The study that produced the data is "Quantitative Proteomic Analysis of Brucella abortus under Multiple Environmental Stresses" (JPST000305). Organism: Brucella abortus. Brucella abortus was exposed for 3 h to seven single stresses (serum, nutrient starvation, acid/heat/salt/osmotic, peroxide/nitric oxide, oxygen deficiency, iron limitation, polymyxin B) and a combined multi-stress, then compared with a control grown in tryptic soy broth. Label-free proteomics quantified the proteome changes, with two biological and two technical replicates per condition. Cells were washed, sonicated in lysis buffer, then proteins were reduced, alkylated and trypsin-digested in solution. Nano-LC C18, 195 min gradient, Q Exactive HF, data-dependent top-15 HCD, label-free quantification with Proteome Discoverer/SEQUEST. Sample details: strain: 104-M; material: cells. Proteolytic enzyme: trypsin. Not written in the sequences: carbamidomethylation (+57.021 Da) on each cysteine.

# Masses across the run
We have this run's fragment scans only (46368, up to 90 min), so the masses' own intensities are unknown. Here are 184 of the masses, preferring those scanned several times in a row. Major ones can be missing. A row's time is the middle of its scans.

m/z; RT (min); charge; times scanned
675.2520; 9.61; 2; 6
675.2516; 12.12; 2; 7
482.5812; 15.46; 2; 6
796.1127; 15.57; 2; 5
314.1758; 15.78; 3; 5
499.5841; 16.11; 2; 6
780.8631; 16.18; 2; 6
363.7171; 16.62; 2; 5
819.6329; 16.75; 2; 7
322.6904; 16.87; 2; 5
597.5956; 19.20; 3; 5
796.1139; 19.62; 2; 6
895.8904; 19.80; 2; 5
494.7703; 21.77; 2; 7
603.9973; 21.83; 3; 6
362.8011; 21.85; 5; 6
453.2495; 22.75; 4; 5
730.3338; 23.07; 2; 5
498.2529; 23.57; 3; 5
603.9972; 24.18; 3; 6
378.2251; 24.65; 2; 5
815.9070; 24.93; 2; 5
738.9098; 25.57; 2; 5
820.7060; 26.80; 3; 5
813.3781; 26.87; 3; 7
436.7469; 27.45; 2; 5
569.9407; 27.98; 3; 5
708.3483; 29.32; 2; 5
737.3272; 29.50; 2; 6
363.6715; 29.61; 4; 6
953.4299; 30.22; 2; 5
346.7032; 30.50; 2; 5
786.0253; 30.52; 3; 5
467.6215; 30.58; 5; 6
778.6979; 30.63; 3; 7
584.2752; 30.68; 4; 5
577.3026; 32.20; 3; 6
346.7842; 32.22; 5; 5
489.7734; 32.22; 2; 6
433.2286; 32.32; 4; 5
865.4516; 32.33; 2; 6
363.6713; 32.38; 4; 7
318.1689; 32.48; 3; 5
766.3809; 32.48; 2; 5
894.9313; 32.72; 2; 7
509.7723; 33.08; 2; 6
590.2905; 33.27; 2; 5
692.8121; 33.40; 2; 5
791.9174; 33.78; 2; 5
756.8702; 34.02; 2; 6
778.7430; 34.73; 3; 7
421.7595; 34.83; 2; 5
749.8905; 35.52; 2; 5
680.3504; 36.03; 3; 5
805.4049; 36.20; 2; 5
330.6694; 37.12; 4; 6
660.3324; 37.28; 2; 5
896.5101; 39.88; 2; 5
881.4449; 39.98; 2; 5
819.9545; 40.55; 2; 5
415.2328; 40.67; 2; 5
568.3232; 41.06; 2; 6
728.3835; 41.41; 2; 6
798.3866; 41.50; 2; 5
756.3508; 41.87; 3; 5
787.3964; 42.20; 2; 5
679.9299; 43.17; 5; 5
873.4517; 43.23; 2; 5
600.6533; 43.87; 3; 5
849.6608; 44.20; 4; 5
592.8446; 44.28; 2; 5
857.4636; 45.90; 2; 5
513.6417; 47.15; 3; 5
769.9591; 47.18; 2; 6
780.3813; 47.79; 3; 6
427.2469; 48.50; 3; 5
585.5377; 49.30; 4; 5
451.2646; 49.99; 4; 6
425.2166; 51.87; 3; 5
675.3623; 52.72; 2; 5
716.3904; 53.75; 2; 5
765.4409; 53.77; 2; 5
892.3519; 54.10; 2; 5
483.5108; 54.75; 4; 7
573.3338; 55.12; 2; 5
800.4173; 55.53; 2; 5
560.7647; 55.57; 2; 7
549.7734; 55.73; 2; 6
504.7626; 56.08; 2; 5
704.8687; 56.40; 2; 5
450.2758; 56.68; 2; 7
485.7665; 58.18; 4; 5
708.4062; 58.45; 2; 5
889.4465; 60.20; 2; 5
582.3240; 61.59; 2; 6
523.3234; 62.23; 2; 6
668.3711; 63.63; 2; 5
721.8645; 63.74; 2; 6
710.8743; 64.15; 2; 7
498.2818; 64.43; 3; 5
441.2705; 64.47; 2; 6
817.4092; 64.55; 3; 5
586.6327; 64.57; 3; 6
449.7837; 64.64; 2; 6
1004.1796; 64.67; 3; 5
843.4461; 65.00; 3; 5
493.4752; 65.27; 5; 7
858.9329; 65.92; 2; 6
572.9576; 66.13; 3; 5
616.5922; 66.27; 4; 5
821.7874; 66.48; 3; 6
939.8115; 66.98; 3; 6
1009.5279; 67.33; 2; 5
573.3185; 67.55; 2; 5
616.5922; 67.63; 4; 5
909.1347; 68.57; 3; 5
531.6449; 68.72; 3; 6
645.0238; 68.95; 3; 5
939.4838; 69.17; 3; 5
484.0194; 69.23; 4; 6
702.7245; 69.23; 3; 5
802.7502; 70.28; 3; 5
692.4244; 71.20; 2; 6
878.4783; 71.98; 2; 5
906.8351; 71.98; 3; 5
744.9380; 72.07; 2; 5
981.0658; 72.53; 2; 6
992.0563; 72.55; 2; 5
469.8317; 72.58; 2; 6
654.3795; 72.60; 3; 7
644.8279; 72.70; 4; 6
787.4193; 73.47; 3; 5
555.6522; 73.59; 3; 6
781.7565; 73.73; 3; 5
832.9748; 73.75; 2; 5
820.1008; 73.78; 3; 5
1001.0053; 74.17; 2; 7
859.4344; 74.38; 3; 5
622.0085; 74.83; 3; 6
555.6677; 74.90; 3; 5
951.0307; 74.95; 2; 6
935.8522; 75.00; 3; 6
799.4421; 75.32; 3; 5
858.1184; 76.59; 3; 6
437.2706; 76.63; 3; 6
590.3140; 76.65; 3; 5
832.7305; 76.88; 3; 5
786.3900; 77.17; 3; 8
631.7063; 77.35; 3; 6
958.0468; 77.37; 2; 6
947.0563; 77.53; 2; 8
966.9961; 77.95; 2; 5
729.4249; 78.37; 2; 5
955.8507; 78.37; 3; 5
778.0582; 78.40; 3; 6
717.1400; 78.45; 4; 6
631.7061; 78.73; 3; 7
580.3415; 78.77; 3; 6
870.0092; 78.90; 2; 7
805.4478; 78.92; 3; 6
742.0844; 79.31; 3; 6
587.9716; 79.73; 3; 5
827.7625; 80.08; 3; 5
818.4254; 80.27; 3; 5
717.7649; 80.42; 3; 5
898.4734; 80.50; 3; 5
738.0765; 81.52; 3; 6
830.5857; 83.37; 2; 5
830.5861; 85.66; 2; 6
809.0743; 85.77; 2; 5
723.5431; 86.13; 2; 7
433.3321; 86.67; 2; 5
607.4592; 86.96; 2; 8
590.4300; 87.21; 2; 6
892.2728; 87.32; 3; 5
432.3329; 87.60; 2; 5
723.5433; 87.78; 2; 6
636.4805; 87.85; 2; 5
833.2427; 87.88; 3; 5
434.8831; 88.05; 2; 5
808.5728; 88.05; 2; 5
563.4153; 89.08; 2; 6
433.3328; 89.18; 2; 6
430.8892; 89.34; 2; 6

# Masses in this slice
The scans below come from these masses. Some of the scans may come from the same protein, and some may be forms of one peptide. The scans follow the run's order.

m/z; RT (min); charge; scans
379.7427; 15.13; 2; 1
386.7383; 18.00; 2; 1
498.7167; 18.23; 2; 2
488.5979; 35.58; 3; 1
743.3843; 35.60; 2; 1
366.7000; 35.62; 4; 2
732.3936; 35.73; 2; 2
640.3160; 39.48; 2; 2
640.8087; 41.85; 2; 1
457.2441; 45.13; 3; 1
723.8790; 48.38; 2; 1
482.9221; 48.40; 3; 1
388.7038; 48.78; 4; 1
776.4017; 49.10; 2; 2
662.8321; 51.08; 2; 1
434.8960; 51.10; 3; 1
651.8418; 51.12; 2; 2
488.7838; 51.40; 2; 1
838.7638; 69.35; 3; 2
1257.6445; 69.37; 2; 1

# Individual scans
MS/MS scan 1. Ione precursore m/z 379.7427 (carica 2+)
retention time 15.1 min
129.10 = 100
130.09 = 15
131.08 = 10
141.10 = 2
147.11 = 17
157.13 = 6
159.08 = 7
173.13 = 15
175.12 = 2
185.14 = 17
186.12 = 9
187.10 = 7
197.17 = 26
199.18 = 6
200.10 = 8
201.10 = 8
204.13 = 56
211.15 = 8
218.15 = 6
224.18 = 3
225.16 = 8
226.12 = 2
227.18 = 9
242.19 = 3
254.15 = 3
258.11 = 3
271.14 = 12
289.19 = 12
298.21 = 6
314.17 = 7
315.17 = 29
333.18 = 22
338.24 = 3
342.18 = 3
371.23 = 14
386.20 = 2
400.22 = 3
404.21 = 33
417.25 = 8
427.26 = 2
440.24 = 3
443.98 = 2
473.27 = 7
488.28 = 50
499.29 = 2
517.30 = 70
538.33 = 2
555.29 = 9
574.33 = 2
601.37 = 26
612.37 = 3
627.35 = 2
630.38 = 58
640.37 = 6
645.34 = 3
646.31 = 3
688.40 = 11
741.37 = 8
Fragment matches: y1-H2O 129.10; y1 147.11; y2-H2O 186.12; internal-LL-CO 199.18; y2 204.13; b2-H2O 224.18; b2-NH3 225.16; internal-LL 227.18; b2 242.19; internal-AEG 258.11; internal-LLA 298.21; internal-LAE 314.17; y3-H2O 315.17; y3 333.18; b3-NH3 338.24; precursor-NH3++ 371.23; y4-H2O 386.20; y4 404.21; y5-H2O 499.29; y5 517.30; b5-NH3 538.33; b6 612.37; y6 630.38
Assignment: KLLAEGK (0.99)
Source protein: ATP synthase gamma chain (atpG, Q57B87)

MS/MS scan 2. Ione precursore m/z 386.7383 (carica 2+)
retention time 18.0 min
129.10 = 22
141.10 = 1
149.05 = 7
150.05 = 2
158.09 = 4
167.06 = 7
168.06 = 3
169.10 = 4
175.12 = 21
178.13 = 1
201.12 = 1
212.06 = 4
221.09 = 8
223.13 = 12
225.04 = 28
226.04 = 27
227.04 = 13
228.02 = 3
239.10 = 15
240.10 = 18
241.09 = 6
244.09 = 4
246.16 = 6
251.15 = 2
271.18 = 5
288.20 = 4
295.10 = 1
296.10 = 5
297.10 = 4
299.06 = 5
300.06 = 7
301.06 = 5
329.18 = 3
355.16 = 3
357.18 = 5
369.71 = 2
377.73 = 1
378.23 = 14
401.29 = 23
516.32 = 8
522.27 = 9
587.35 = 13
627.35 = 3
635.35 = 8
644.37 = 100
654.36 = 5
Fragment matches: y1-NH3 158.09; b2-NH3 169.10; y1 175.12; internal-GAD 244.09; y2-NH3 271.18; y2 288.20; b4-NH3 355.16; internal-GADI 357.18; precursor-H2O++ 377.73; precursor-NH3++ 378.23; y3 401.29; y4 516.32; y5 587.35; y6-NH3 627.35; y6 644.37
Assignment: KGADILR (0.95)
Source protein: ATP synthase gamma chain (atpG, Q57B87)

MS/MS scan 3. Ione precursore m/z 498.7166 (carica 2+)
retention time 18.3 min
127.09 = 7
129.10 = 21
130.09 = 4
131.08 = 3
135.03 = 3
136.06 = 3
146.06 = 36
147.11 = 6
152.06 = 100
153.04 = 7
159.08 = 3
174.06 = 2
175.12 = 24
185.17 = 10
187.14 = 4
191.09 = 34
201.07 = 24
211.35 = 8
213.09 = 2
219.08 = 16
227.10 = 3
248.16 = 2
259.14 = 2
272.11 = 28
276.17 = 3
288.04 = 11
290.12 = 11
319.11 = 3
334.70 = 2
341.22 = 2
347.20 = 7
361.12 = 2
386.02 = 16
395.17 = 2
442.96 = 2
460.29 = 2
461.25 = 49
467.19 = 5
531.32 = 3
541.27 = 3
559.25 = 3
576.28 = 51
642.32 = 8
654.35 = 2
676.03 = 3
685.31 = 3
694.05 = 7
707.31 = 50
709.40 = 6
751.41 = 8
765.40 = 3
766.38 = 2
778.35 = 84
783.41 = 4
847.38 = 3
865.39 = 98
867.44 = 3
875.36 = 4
Fragment matches: internal-SA-CO 131.08; internal-SA 159.08; a2 191.09; b2-H2O 201.07; b2 219.08; y2-NH3 259.14; b3-H2O 272.11; y2 276.17; b3 290.12; y3 347.20; internal-MDN 361.12; y4 461.25; y5-NH3 559.25; y5 576.28; y6 707.31; y7 778.35; y8-H2O 847.38; y8 865.39
Assignment: MSAMDNATR (0.99)
Source protein: ATP synthase gamma chain (atpG, Q57B87)

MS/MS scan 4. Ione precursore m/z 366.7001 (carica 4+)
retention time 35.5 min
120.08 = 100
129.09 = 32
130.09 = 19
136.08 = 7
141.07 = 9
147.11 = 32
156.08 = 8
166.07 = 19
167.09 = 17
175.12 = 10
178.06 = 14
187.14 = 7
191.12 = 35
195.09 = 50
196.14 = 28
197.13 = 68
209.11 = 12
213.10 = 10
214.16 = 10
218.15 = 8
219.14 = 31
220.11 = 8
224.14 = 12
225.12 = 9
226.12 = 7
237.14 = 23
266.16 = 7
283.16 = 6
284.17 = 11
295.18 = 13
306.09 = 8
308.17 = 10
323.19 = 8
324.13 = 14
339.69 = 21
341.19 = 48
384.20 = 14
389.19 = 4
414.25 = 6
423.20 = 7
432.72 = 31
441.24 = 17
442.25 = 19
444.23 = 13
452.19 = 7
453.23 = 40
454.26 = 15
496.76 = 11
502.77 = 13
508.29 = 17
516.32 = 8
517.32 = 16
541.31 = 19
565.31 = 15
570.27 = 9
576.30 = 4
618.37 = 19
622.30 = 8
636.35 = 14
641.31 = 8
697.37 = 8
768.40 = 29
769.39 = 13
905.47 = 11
Fragment matches: imm(F) 120.08; y1-NH3 130.09; y1 147.11; internal-GH-CO 167.09; internal-GH 195.09; a2 214.16; b2-H2O 224.14; b2-NH3 225.12; internal-VH 237.14; y2-H2O 266.16; y5-NH3++ 283.16; y2 284.17; b3-H2O 295.18; internal-VHA 308.17; y3-H2O 323.19; internal-HAD 324.13; b6-H2O++ 339.69; y3 341.19; internal-FVH 384.20; internal-VHAD 423.20; b8-H2O++ 432.72; b4-H2O 442.25; y8-H2O++ 444.23; internal-HADQ 452.19; y8++ 453.23; b9-H2O++ 496.76; y9++ 502.77; b5-H2O 541.31; y5-NH3 565.31; y10++ 576.30; y6 697.37; y7 768.40; y8 905.47
Assignment: QLAFVHADQIGHK (0.99)
Source protein: ATP synthase gamma chain (atpG, Q57B87)

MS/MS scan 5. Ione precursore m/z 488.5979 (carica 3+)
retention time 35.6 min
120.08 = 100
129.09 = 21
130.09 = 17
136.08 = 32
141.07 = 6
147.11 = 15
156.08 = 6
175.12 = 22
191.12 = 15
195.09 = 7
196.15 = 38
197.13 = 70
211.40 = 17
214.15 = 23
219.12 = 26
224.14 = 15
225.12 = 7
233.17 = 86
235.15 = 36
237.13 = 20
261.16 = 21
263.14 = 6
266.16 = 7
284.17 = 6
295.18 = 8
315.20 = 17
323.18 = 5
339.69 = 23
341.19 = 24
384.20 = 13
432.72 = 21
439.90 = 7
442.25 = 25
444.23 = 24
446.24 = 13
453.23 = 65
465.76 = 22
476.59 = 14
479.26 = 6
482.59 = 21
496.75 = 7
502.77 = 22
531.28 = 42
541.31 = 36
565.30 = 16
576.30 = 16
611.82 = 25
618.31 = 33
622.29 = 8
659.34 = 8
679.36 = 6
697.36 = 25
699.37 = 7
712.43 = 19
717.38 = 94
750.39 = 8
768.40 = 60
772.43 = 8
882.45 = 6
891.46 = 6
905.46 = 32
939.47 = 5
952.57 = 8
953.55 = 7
The same neutral mass as scan 4, in a different charge state and at about the same time. The peaks in common include scan 4's y2, y3, y6, y7, y8, y8++, y9++ and y10++.
Fragment matches: imm(F) 120.08; y1-NH3 130.09; y1 147.11; internal-GH 195.09; a2 214.15; b2-H2O 224.14; b2-NH3 225.12; internal-VH 237.13; y2-H2O 266.16; y2 284.17; b3-H2O 295.18; y3-H2O 323.18; b6-H2O++ 339.69; y3 341.19; internal-FVH 384.20; b8-H2O++ 432.72; b4-H2O 442.25; y8-H2O++ 444.23; y8++ 453.23; precursor-H2O+++ 482.59; b9-H2O++ 496.75; y9++ 502.77; b5-H2O 541.31; y5-NH3 565.30; y10++ 576.30; y11++ 611.82; b12++ 659.34; b6-NH3 679.36; y6 697.36; b7-NH3 750.39; y7 768.40; b8 882.45; y8 905.46
Assignment: QLAFVHADQIGHK (0.99)
Source protein: ATP synthase gamma chain (atpG, Q57B87)

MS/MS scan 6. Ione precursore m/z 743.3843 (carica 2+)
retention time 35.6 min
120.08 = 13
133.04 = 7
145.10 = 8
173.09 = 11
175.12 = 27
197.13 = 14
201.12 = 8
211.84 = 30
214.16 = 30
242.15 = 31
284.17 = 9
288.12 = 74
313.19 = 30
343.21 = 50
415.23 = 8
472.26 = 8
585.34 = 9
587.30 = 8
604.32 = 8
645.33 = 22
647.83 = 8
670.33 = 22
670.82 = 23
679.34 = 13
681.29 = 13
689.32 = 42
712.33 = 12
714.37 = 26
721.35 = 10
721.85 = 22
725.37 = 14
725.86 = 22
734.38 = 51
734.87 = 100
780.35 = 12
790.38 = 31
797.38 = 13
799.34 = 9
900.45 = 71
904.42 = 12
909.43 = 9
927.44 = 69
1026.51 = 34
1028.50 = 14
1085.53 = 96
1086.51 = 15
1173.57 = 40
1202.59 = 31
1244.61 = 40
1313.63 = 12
Relative to scan 5, the neutral mass is about 21.98 Da heavier. Recurring here: that scan's y2. Shifted by that mass, divided by the ion's charge: scan 5's b8 to 904.42, b12++ to 670.33, y7 to 790.38, y8 to 927.44, y10++ to 587.30.
Fragment matches: imm(F) 120.08; a2 214.16; b2 242.15; y2 284.17; b3 313.19; y10++ 587.30; b12++ 670.33; b12++ M+1 670.82; y12++ 679.34; precursor-H2O++ 734.38; precursor-NH3++ 734.87; y7 790.38; b8 904.42; y8-H2O 909.43; y8 927.44; y9 1026.51; y10 1173.57; b11 1202.59; y11 1244.61
Assignment: QLAFVHADQIGHK with a sodium ion in place of a proton (+21.982 Da) (unlocalised) (0.90)
Source protein: ATP synthase gamma chain (atpG, Q57B87)

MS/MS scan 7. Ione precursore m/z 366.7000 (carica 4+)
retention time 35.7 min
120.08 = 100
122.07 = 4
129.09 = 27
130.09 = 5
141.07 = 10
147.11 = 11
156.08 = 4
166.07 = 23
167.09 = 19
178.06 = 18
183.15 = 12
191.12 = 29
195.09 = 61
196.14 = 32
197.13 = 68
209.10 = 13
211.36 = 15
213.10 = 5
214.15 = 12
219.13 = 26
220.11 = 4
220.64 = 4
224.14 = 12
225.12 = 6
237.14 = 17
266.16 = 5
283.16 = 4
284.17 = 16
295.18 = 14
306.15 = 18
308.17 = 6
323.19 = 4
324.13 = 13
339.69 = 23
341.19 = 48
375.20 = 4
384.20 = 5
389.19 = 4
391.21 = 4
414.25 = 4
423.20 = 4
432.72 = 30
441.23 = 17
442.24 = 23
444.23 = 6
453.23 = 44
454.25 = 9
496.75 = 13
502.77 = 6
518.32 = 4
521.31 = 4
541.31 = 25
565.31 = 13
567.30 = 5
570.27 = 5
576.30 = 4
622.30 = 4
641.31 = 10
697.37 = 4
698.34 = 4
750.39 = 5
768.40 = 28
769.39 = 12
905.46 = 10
The same precursor as scan 4 and at about the same time. Shared peaks include that scan's y2, y3, y6, y7, y8, y8++, y9++ and y10++.
Fragment matches: imm(F) 120.08; y1-NH3 130.09; y1 147.11; internal-GH-CO 167.09; internal-GH 195.09; internal-HA 209.10; a2 214.15; y4-NH3++ 219.13; b2-H2O 224.14; b2-NH3 225.12; internal-VH 237.14; y2-H2O 266.16; y5-NH3++ 283.16; y2 284.17; b3-H2O 295.18; internal-VHA 308.17; y3-H2O 323.19; internal-HAD 324.13; b6-H2O++ 339.69; y3 341.19; internal-FVH 384.20; internal-VHAD 423.20; b8-H2O++ 432.72; b4-H2O 442.24; y8-H2O++ 444.23; y8++ 453.23; b9-H2O++ 496.75; y9++ 502.77; b5-H2O 541.31; y5-NH3 565.31; y10-H2O++ 567.30; y10++ 576.30; y6 697.37; b7-NH3 750.39; y7 768.40; y8 905.46
Assignment: QLAFVHADQIGHK (0.99)
Source protein: ATP synthase gamma chain (atpG, Q57B87)

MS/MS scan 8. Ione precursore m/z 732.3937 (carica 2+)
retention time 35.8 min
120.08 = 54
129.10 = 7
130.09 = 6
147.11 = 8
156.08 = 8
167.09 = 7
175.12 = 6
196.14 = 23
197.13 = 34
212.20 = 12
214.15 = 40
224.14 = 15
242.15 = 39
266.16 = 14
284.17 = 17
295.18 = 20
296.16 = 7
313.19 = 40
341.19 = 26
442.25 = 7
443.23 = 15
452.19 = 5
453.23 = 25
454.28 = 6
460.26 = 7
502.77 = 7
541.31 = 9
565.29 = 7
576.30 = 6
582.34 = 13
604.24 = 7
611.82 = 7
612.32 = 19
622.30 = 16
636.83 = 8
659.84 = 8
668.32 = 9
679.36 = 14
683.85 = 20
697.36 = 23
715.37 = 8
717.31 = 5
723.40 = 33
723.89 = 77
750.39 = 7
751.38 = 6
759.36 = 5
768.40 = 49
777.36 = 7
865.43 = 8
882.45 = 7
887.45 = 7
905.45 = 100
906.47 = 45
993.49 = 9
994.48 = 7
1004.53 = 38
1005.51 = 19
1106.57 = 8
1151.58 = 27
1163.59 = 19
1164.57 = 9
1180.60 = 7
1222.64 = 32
Same neutral mass as scan 5, in a different charge state and at about the same time. Shared peaks include that scan's y3, y6, y7, y8, y8++, y9++, y10++ and y11++.
Fragment matches: imm(F) 120.08; y1-H2O 129.10; y1-NH3 130.09; y1 147.11; a2 214.15; b2-H2O 224.14; b2 242.15; y2-H2O 266.16; y2 284.17; b3-H2O 295.18; b3-NH3 296.16; b3 313.19; y3 341.19; b4-H2O 442.25; b4-NH3 443.23; internal-HADQ 452.19; y8++ 453.23; y4 454.28; b4 460.26; y9++ 502.77; b5-H2O 541.31; y10++ 576.30; y5 582.34; y11++ 611.82; y12-NH3++ 659.84; b6-NH3 679.36; y6 697.36; b7-NH3 750.39; y7-NH3 751.38; y7 768.40; b8-NH3 865.43; b8 882.45; y8-H2O 887.45; y8 905.45; b9-NH3 993.49; y9 1004.53; b10-NH3 1106.57; y10 1151.58; b11-NH3 1163.59; y11 1222.64
Assignment: QLAFVHADQIGHK (0.99)
Source protein: ATP synthase gamma chain (atpG, Q57B87)

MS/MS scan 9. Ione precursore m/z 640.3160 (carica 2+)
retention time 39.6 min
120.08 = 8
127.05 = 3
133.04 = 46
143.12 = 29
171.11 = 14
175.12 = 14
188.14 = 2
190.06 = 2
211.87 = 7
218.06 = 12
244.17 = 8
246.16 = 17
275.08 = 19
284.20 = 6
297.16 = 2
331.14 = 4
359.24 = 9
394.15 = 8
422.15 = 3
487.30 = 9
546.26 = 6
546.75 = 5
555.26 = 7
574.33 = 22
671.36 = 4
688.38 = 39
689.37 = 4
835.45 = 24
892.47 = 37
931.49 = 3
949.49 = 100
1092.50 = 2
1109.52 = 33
Fragment matches: imm(F) 120.08; imm(C(cam)) 133.04; a2 143.12; b2 171.11; y1 175.12; internal-CG-CO 190.06; internal-CG 218.06; y2 246.16; internal-CGG 275.08; b3 331.14; y3 359.24; internal-CGGF 422.15; y4 487.30; y10-H2O++ 546.26; y10-NH3++ 546.75; y10++ 555.26; y5 574.33; y6-NH3 671.36; y6 688.38; y7 835.45; y8 892.47; y9-H2O 931.49; y9 949.49; y10-NH3 1092.50; y10 1109.52
Assignment: GLCGGFNSQIAR (0.99)
Source protein: ATP synthase gamma chain (atpG, Q57B87)

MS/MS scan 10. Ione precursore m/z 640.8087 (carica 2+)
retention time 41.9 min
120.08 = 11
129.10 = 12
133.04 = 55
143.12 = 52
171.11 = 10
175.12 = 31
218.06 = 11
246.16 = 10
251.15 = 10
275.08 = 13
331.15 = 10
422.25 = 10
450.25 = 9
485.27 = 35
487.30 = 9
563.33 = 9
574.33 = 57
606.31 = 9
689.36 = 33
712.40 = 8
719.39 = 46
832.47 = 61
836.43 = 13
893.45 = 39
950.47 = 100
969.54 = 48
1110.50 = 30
Compared with scan 9, this peptide measures about 0.99 Da heavier. The peaks in common include scan 9's b2, b3, y1, y2, y4 and y5. Moved by the same mass: scan 9's y6 to 689.36, y7 to 836.43, y8 to 893.45, y9 to 950.47, y10 to 1110.50.
Fragment matches: imm(F) 120.08; imm(C(cam)) 133.04; a2 143.12; b2 171.11; y1 175.12; internal-CG 218.06; y2 246.16; internal-CGG 275.08; b3 331.15; y4 487.30; y5 574.33; y6 689.36; y7 836.43; y8 893.45; y9 950.47; y10 1110.50
Assignment: GLCGGFN[Deamidated]SQIAR (0.99)
Source protein: ATP synthase gamma chain (atpG, Q57B87)

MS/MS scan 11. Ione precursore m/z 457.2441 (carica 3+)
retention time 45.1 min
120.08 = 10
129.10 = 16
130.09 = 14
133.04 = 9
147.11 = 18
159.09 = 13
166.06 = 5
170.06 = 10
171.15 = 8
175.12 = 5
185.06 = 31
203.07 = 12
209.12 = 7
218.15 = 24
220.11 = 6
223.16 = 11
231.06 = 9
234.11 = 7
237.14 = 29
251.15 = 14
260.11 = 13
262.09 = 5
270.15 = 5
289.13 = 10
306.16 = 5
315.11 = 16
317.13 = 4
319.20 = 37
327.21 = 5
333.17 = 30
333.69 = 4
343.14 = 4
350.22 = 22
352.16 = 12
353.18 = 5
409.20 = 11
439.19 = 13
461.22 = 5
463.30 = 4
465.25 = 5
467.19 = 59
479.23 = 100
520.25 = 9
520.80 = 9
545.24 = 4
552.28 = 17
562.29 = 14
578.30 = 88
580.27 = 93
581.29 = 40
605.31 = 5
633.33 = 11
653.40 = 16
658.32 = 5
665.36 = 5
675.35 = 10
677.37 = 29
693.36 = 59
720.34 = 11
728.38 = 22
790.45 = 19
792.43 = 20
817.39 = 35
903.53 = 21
Fragment matches: y1-H2O 129.10; y1-NH3 130.09; imm(C(cam)) 133.04; y1 147.11; a2 203.07; y2 218.15; internal-HL-CO 223.16; b2 231.06; internal-VH 237.14; internal-HL 251.15; internal-VC 260.11; internal-CT 262.09; y3 319.20; internal-VHL 350.22; internal-DVH 352.16; a4 439.19; y4-H2O 461.22; internal-VHLL 463.30; internal-DVHL 465.25; b4 467.19; y4 479.23; y9++ 520.80; a5 552.28; y5 578.30; b5 580.27; a6 665.36; b6-H2O 675.35; y6 677.37; b6 693.36; y7 790.45; b7 792.43; y8 903.53
Assignment: DDVHLLVVCTAK (0.99)
Source protein: ATP synthase gamma chain (atpG, Q57B87)

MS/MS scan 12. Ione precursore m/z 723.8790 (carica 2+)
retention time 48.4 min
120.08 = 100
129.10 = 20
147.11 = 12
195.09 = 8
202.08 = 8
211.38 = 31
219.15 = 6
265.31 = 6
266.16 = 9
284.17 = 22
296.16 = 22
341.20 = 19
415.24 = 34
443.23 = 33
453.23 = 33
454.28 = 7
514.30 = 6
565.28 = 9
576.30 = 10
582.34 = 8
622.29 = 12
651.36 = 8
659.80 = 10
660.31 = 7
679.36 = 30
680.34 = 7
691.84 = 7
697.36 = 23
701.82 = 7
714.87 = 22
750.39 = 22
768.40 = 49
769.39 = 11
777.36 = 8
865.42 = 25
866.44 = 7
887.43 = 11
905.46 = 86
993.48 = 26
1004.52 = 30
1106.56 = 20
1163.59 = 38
Against scan 7, the neutral mass is about 17.03 Da lighter. Recurring here: that scan's y1, y2, y3, y6, y7, y8, y8++ and y10++.
Fragment matches: imm(F) 120.08; y1-H2O 129.10; y1 147.11; internal-GH 195.09; y2-H2O 266.16; y2 284.17; b3 296.16; y3 341.20; a4 415.24; b4 443.23; y8++ 453.23; y4 454.28; y10++ 576.30; y5 582.34; a6 651.36; b6 679.36; y6-NH3 680.34; y6 697.36; precursor-H2O++ 714.87; b7 750.39; y7 768.40; b8 865.42; y8 905.46; b9 993.48; y9 1004.52; b10 1106.56; b11 1163.59
Assignment: [Gln->pyro-Glu]-QLAFVHADQIGHK (0.99)
Source protein: ATP synthase gamma chain (atpG, Q57B87)

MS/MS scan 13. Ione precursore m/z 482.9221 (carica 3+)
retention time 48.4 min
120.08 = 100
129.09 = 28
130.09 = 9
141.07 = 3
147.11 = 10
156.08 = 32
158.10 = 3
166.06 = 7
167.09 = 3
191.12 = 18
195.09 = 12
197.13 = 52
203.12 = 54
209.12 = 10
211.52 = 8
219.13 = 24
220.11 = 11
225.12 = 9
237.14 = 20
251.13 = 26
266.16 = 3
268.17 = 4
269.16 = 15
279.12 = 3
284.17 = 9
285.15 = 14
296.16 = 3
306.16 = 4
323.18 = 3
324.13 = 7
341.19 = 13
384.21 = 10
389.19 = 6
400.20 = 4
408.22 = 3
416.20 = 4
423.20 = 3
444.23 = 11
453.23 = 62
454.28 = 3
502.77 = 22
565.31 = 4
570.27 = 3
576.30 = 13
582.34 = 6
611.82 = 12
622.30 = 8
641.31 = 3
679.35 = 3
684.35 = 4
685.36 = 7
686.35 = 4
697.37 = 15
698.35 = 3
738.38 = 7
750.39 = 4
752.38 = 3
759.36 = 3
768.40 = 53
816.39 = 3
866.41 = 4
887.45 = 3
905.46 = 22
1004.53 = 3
Same neutral mass as scan 12, in a different charge state and at about the same time. The peaks in common include that scan's y4, y5, y6, y7, y8, y8++, y9 and y10++.
Fragment matches: imm(F) 120.08; y1-NH3 130.09; y1 147.11; internal-GH-CO 167.09; internal-GH 195.09; a2 197.13; y4-NH3++ 219.13; b2 225.12; internal-VH 237.14; y2-H2O 266.16; a3 268.17; y2 284.17; b3 296.16; internal-HAD 324.13; y3 341.19; internal-FVH 384.21; y11+++ 408.22; internal-VHAD 423.20; y8-H2O++ 444.23; y8++ 453.23; y4 454.28; y9++ 502.77; y5-NH3 565.31; y10++ 576.30; y5 582.34; y11++ 611.82; b6 679.35; y6 697.37; b7 750.39; y7 768.40; y8-H2O 887.45; y8 905.46; y9 1004.53
Assignment: [Gln->pyro-Glu]-QLAFVHADQIGHK (0.99)
Source protein: ATP synthase gamma chain (atpG, Q57B87)

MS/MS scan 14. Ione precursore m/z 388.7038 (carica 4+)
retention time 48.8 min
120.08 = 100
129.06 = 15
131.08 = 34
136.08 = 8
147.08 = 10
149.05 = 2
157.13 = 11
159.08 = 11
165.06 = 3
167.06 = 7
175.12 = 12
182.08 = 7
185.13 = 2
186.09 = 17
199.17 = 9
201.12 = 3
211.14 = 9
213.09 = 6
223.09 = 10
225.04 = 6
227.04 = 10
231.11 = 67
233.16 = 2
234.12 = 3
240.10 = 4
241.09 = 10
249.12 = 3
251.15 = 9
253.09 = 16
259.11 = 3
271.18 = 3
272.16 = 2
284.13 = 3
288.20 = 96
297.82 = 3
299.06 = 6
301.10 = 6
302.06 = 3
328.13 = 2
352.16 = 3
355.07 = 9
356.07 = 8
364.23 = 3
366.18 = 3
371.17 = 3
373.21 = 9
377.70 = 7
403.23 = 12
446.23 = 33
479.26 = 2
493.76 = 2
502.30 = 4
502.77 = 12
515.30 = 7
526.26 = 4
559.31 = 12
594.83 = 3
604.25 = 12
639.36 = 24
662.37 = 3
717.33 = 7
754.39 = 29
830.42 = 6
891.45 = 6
Fragment matches: imm(F) 120.08; internal-SA-CO 131.08; internal-AL-CO 157.13; internal-SA 159.08; y1 175.12; internal-AL 185.13; a2 249.12; internal-LH 251.15; internal-HD 253.09; b2-H2O 259.11; y2-NH3 271.18; internal-SAL 272.16; y2 288.20; y7+++ 297.82; internal-DHV 352.16; internal-LLH 364.23; internal-LHD 366.18; y9+++ 373.21; y6++ 377.70; y3 403.23; y7++ 446.23; internal-LLHD 479.26; y8-H2O++ 493.76; y4 502.30; y8++ 502.77; y9++ 559.31; y10++ 594.83; y5 639.36; y6 754.39; y7 891.45
Assignment: EFSALLHDHVDLR (0.99)
Source protein: ATP synthase gamma chain (atpG, Q57B87)

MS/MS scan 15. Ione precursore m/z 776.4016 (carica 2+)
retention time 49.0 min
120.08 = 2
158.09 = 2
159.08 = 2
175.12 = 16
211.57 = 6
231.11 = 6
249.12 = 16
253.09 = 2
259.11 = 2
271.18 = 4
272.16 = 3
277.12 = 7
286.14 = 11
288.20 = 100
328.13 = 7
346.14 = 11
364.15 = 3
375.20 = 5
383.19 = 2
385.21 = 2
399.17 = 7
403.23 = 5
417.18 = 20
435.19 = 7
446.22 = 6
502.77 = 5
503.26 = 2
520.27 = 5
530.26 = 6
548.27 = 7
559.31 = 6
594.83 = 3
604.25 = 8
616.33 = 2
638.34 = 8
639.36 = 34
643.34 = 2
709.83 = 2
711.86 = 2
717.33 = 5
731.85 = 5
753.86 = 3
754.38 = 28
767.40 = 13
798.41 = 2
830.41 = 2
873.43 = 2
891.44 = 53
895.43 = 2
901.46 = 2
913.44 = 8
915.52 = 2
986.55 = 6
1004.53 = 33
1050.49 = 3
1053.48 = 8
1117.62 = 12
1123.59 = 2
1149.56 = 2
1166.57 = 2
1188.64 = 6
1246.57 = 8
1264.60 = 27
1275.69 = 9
The same neutral mass as scan 14, at another charge and at about the same time. The peaks in common include that scan's y3, y5, y6, y7, y7++, y8++, y9++ and y10++.
Fragment matches: imm(F) 120.08; y1-NH3 158.09; internal-SA 159.08; y1 175.12; a2 249.12; internal-HD 253.09; b2-H2O 259.11; y2-NH3 271.18; internal-SAL 272.16; b2 277.12; y2 288.20; b3-H2O 346.14; b3 364.15; y3 403.23; b4-H2O 417.18; b4 435.19; y7++ 446.22; y8++ 502.77; a5 520.27; b5-H2O 530.26; b5 548.27; y9++ 559.31; y10++ 594.83; y11++ 638.34; y5 639.36; b6-H2O 643.34; y12++ 711.86; y6 754.38; precursor-H2O++ 767.40; b7 798.41; y7-H2O 873.43; y7 891.44; b8-H2O 895.43; b8 913.44; y8 1004.53; b9 1050.49; y9 1117.62; b10 1149.56; y10 1188.64; b11-H2O 1246.57; b11 1264.60; y11 1275.69
Assignment: EFSALLHDHVDLR (0.99)
Source protein: ATP synthase gamma chain (atpG, Q57B87)
Probable second peptide in the scan: DAVVLGGSTDNEFVK [z=2] - b3 286.14; b4 385.21; y10 1053.48; y11 1166.57

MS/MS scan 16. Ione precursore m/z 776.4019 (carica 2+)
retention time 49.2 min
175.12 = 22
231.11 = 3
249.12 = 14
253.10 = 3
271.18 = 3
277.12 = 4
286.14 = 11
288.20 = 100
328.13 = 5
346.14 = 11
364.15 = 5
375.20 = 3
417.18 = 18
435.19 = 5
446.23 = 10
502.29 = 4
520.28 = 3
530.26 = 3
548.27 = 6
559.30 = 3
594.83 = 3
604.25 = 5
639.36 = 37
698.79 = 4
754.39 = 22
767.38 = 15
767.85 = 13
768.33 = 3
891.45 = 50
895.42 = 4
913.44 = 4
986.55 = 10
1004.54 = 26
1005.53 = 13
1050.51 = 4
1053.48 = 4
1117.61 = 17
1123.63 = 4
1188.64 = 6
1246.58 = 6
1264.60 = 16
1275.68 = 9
Same precursor as scan 15 and at about the same time. The peaks in common include scan 15's y6, y7, y7++, y8, y9, y10, y10++ and y11.
Fragment matches: y1 175.12; a2 249.12; internal-HD 253.10; y2-NH3 271.18; b2 277.12; y2 288.20; b3-H2O 346.14; b3 364.15; b4-H2O 417.18; b4 435.19; y7++ 446.23; y4 502.29; a5 520.28; b5-H2O 530.26; b5 548.27; y10++ 594.83; y5 639.36; y6 754.39; precursor-H2O++ 767.38; y7 891.45; b8-H2O 895.42; b8 913.44; y8 1004.54; b9 1050.51; y9 1117.61; y10 1188.64; b11-H2O 1246.58; b11 1264.60; y11 1275.68
Assignment: EFSALLHDHVDLR (0.99)
Source protein: ATP synthase gamma chain (atpG, Q57B87)

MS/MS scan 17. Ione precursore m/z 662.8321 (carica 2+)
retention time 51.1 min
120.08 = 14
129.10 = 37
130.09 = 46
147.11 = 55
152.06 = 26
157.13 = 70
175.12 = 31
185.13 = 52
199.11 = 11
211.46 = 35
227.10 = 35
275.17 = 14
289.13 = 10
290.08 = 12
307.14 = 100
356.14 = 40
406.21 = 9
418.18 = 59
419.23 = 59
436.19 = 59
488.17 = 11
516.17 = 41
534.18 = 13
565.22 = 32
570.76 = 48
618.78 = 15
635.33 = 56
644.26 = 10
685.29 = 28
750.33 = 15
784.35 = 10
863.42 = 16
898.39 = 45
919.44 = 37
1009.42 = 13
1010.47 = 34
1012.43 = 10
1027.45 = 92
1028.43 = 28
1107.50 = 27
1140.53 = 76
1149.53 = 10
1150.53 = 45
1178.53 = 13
Fragment matches: y1-H2O 129.10; y1-NH3 130.09; y1 147.11; a2 157.13; b2 185.13; y3 275.17; y4 406.21; y11++ 570.76; y12-NH3++ 618.78; y7 685.29; y8 784.35; y9 898.39; b9 919.44; y10-H2O 1009.42; y10 1027.45; b11 1107.50; y11 1140.53; b12 1178.53
Assignment: ALLENVAGEMGAK with a sodium ion in place of a proton (+21.982 Da) (unlocalised) (0.90)
Source protein: ATP synthase gamma chain (atpG, Q57B87)

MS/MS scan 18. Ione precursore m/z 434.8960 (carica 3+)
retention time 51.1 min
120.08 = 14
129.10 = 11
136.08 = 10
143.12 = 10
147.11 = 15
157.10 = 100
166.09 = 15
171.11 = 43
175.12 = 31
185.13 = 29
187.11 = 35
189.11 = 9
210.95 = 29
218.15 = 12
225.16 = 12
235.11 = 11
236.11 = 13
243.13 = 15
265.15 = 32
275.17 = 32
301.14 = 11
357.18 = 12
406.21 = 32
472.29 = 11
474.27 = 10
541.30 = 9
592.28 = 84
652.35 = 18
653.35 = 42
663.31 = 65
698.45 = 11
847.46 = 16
Compared with scan 17, the neutral mass is about 21.98 Da lighter. The peaks in common include scan 17's b2, y1, y3 and y4. Moved by the same mass: scan 17's y7 to 663.31.
Fragment matches: y1-H2O 129.10; y1 147.11; b2 185.13; y2 218.15; y3 275.17; internal-LEN 357.18; y4 406.21; b5 541.30; y6 592.28; y7 663.31
Assignment: ALLENVAGEMGAK (0.99)
Source protein: ATP synthase gamma chain (atpG, Q57B87)

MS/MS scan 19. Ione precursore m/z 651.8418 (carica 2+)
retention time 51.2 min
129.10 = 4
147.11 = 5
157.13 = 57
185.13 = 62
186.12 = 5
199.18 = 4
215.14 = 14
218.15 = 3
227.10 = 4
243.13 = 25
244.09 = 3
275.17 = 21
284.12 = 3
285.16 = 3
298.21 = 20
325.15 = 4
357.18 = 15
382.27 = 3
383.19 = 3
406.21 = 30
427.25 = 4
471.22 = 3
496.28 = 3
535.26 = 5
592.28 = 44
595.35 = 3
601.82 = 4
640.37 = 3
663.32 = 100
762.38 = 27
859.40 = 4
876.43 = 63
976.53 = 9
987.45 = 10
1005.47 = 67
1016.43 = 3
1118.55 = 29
The same neutral mass as scan 18, at another charge and at about the same time. Shared peaks include that scan's b2, y1, y2, y3, y4, y6 and y7.
Fragment matches: y1-H2O 129.10; y1 147.11; a2 157.13; b2 185.13; internal-LE-CO 215.14; y2 218.15; internal-LE 243.13; internal-EN 244.09; y3 275.17; internal-NVA 285.16; b3 298.21; internal-LEN 357.18; y4 406.21; b4 427.25; y5 535.26; y6 592.28; b6 640.37; y7 663.32; y8 762.38; y9-NH3 859.40; y9 876.43; y10-H2O 987.45; y10 1005.47; y11 1118.55
Assignment: ALLENVAGEMGAK (0.99)
Source protein: ATP synthase gamma chain (atpG, Q57B87)

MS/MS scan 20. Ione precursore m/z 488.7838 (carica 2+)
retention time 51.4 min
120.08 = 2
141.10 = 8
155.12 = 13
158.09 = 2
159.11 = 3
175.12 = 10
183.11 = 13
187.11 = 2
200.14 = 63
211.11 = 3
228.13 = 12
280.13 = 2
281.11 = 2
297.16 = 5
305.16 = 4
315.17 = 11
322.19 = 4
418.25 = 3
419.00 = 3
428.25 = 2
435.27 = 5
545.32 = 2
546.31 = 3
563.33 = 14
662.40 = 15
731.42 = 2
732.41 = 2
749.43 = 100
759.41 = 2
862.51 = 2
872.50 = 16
Fragment matches: imm(F) 120.08; y1-NH3 158.09; internal-SV-CO 159.11; y1 175.12; internal-SV 187.11; a2 200.14; b2-NH3 211.11; b2 228.13; b3-H2O 297.16; y2-NH3 305.16; b3 315.17; y2 322.19; y3-NH3 418.25; internal-ISVQ 428.25; y3 435.27; y4-H2O 545.32; y4-NH3 546.31; y4 563.33; y5 662.40; y6-H2O 731.42; y6-NH3 732.41; y6 749.43; y7 862.51
Assignment: NISVQIFR (0.99)
Source protein: ATP synthase gamma chain (atpG, Q57B87)

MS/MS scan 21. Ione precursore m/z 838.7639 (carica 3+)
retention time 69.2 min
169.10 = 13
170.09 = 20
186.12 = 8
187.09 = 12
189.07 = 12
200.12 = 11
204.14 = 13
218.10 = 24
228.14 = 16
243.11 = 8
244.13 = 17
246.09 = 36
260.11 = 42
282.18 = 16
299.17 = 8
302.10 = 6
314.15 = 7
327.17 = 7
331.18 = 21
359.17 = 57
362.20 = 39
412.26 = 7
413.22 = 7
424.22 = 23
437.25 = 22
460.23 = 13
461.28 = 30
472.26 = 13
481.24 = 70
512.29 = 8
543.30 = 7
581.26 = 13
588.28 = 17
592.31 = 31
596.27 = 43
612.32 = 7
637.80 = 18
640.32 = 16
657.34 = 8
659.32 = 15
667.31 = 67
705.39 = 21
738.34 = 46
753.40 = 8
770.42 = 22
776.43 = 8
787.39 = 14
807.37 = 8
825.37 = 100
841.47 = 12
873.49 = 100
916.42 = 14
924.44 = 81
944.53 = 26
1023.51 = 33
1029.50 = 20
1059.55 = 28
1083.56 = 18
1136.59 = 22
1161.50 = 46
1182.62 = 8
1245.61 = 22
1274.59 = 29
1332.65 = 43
Fragment matches: y2-H2O 186.12; b2 189.07; y2 204.14; internal-GAV 228.14; internal-VSG 244.13; b3 260.11; internal-PAL 282.18; internal-LAN 299.17; internal-GED 302.10; internal-AQN 314.15; a4 331.18; b4 359.17; y4 362.20; internal-LANI 412.26; internal-PALM 413.22; y9++ 437.25; y5 461.28; b5 472.26; internal-PALMV 512.29; b6 543.30; y6 592.31; b7-NH3 640.32; b7 657.34; y7 705.39; b8-NH3 753.40; b8 770.42; y8 776.43; b9 841.47; y9 873.49; y10 944.53; y11 1059.55; b11 1083.56; b12 1182.62; y13 1245.61; y14 1332.65
Assignment: MGAVLANIAQNVSGEDAPALMVGTGK (0.99)
Source protein: ATP synthase gamma chain (atpG, Q57B87)

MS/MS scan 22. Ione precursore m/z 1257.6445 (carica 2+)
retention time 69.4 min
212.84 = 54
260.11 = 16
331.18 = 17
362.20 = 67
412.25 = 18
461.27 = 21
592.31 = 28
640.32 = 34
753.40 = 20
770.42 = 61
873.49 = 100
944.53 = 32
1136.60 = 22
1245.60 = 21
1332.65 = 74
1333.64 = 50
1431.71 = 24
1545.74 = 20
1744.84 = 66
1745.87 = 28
Same neutral mass as scan 21, at another charge and at about the same time. Shared peaks include that scan's b8, y4, y5, y6, y9, y10, y13 and y14.
Fragment matches: b3 260.11; y4 362.20; internal-LANI 412.25; y5 461.27; y6 592.31; b7-NH3 640.32; b8-NH3 753.40; b8 770.42; y9 873.49; y10 944.53; y13 1245.60; y14 1332.65; y15 1431.71; y16 1545.74; y18 1744.84
Assignment: MGAVLANIAQNVSGEDAPALMVGTGK (0.90)
Source protein: ATP synthase gamma chain (atpG, Q57B87)

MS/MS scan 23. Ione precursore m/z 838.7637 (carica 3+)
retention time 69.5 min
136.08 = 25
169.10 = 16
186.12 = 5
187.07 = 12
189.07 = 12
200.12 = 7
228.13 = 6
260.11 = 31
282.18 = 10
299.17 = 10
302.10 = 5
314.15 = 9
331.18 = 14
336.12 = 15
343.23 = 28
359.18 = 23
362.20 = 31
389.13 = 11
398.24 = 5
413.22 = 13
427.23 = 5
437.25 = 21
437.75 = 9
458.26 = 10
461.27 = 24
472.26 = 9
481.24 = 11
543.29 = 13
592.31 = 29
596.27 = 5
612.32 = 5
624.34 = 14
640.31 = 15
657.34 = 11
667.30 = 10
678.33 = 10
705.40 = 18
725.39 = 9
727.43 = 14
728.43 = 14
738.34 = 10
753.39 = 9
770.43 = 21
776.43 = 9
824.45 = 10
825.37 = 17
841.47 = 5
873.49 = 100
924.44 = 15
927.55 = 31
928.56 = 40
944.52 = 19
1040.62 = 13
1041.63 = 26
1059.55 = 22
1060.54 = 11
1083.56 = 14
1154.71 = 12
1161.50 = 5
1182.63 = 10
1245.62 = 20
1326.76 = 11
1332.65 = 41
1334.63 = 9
Same precursor as scan 21 and at about the same time. Shared peaks include scan 21's y7, y8, y9, y9++, y10, y11, y13 and y14.
Fragment matches: internal-AP 169.10; y2-H2O 186.12; internal-GE 187.07; b2 189.07; internal-NI 228.13; b3 260.11; internal-PAL 282.18; internal-LAN 299.17; internal-GED 302.10; internal-AQN 314.15; a4 331.18; b4 359.18; y4 362.20; internal-SGED 389.13; internal-VLAN 398.24; internal-PALM 413.22; y9++ 437.25; y5 461.27; b5 472.26; b6 543.29; y6 592.31; b7-NH3 640.31; b7 657.34; y7 705.40; b8-NH3 753.39; b8 770.43; y8 776.43; b9 841.47; y9 873.49; y10 944.52; y11 1059.55; b11 1083.56; b12 1182.63; y13 1245.62; y14 1332.65
Assignment: MGAVLANIAQNVSGEDAPALMVGTGK (0.99)
Source protein: ATP synthase gamma chain (atpG, Q57B87)

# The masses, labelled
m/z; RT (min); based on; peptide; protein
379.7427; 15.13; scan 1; KLLAEGK; atpG
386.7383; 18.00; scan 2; KGADILR; atpG
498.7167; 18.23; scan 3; MSAMDNATR; atpG
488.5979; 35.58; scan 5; QLAFVHADQIGHK; atpG
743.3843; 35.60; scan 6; QLAFVHADQIGHK, carrying a sodium ion in place of a proton (+21.982 Da) at an undetermined site; atpG
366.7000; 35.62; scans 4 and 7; QLAFVHADQIGHK; atpG
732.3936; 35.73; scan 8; QLAFVHADQIGHK; atpG
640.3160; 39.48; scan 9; GLCGGFNSQIAR; atpG
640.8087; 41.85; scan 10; GLCGGFN[Deamidated]SQIAR; atpG
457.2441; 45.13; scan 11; DDVHLLVVCTAK; atpG
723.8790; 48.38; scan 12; [Gln->pyro-Glu]-QLAFVHADQIGHK; atpG
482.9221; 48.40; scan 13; [Gln->pyro-Glu]-QLAFVHADQIGHK; atpG
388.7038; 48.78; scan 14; EFSALLHDHVDLR; atpG
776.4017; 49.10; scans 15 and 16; EFSALLHDHVDLR; atpG
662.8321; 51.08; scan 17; ALLENVAGEMGAK with a sodium ion in place of a proton (+21.982 Da); the site is not settled; atpG
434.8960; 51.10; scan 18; ALLENVAGEMGAK; atpG
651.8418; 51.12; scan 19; ALLENVAGEMGAK; atpG
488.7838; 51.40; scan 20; NISVQIFR; atpG
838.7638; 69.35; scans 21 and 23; MGAVLANIAQNVSGEDAPALMVGTGK; atpG
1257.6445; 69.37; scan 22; MGAVLANIAQNVSGEDAPALMVGTGK; atpG

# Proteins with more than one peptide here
- Scans 1, 2, 3, 4, 5, 6, 7, 8, 9, 10, 11, 12, 13, 14, 15, 16, 17, 18, 19, 20, 21, 22 and 23: 10 peptides of ATP synthase gamma chain (atpG, Q57B87). These scans cover residues 49-86, 88-99, 107-113, 123-129, 131-143, 147-159 and 228-257 of its 292 residues.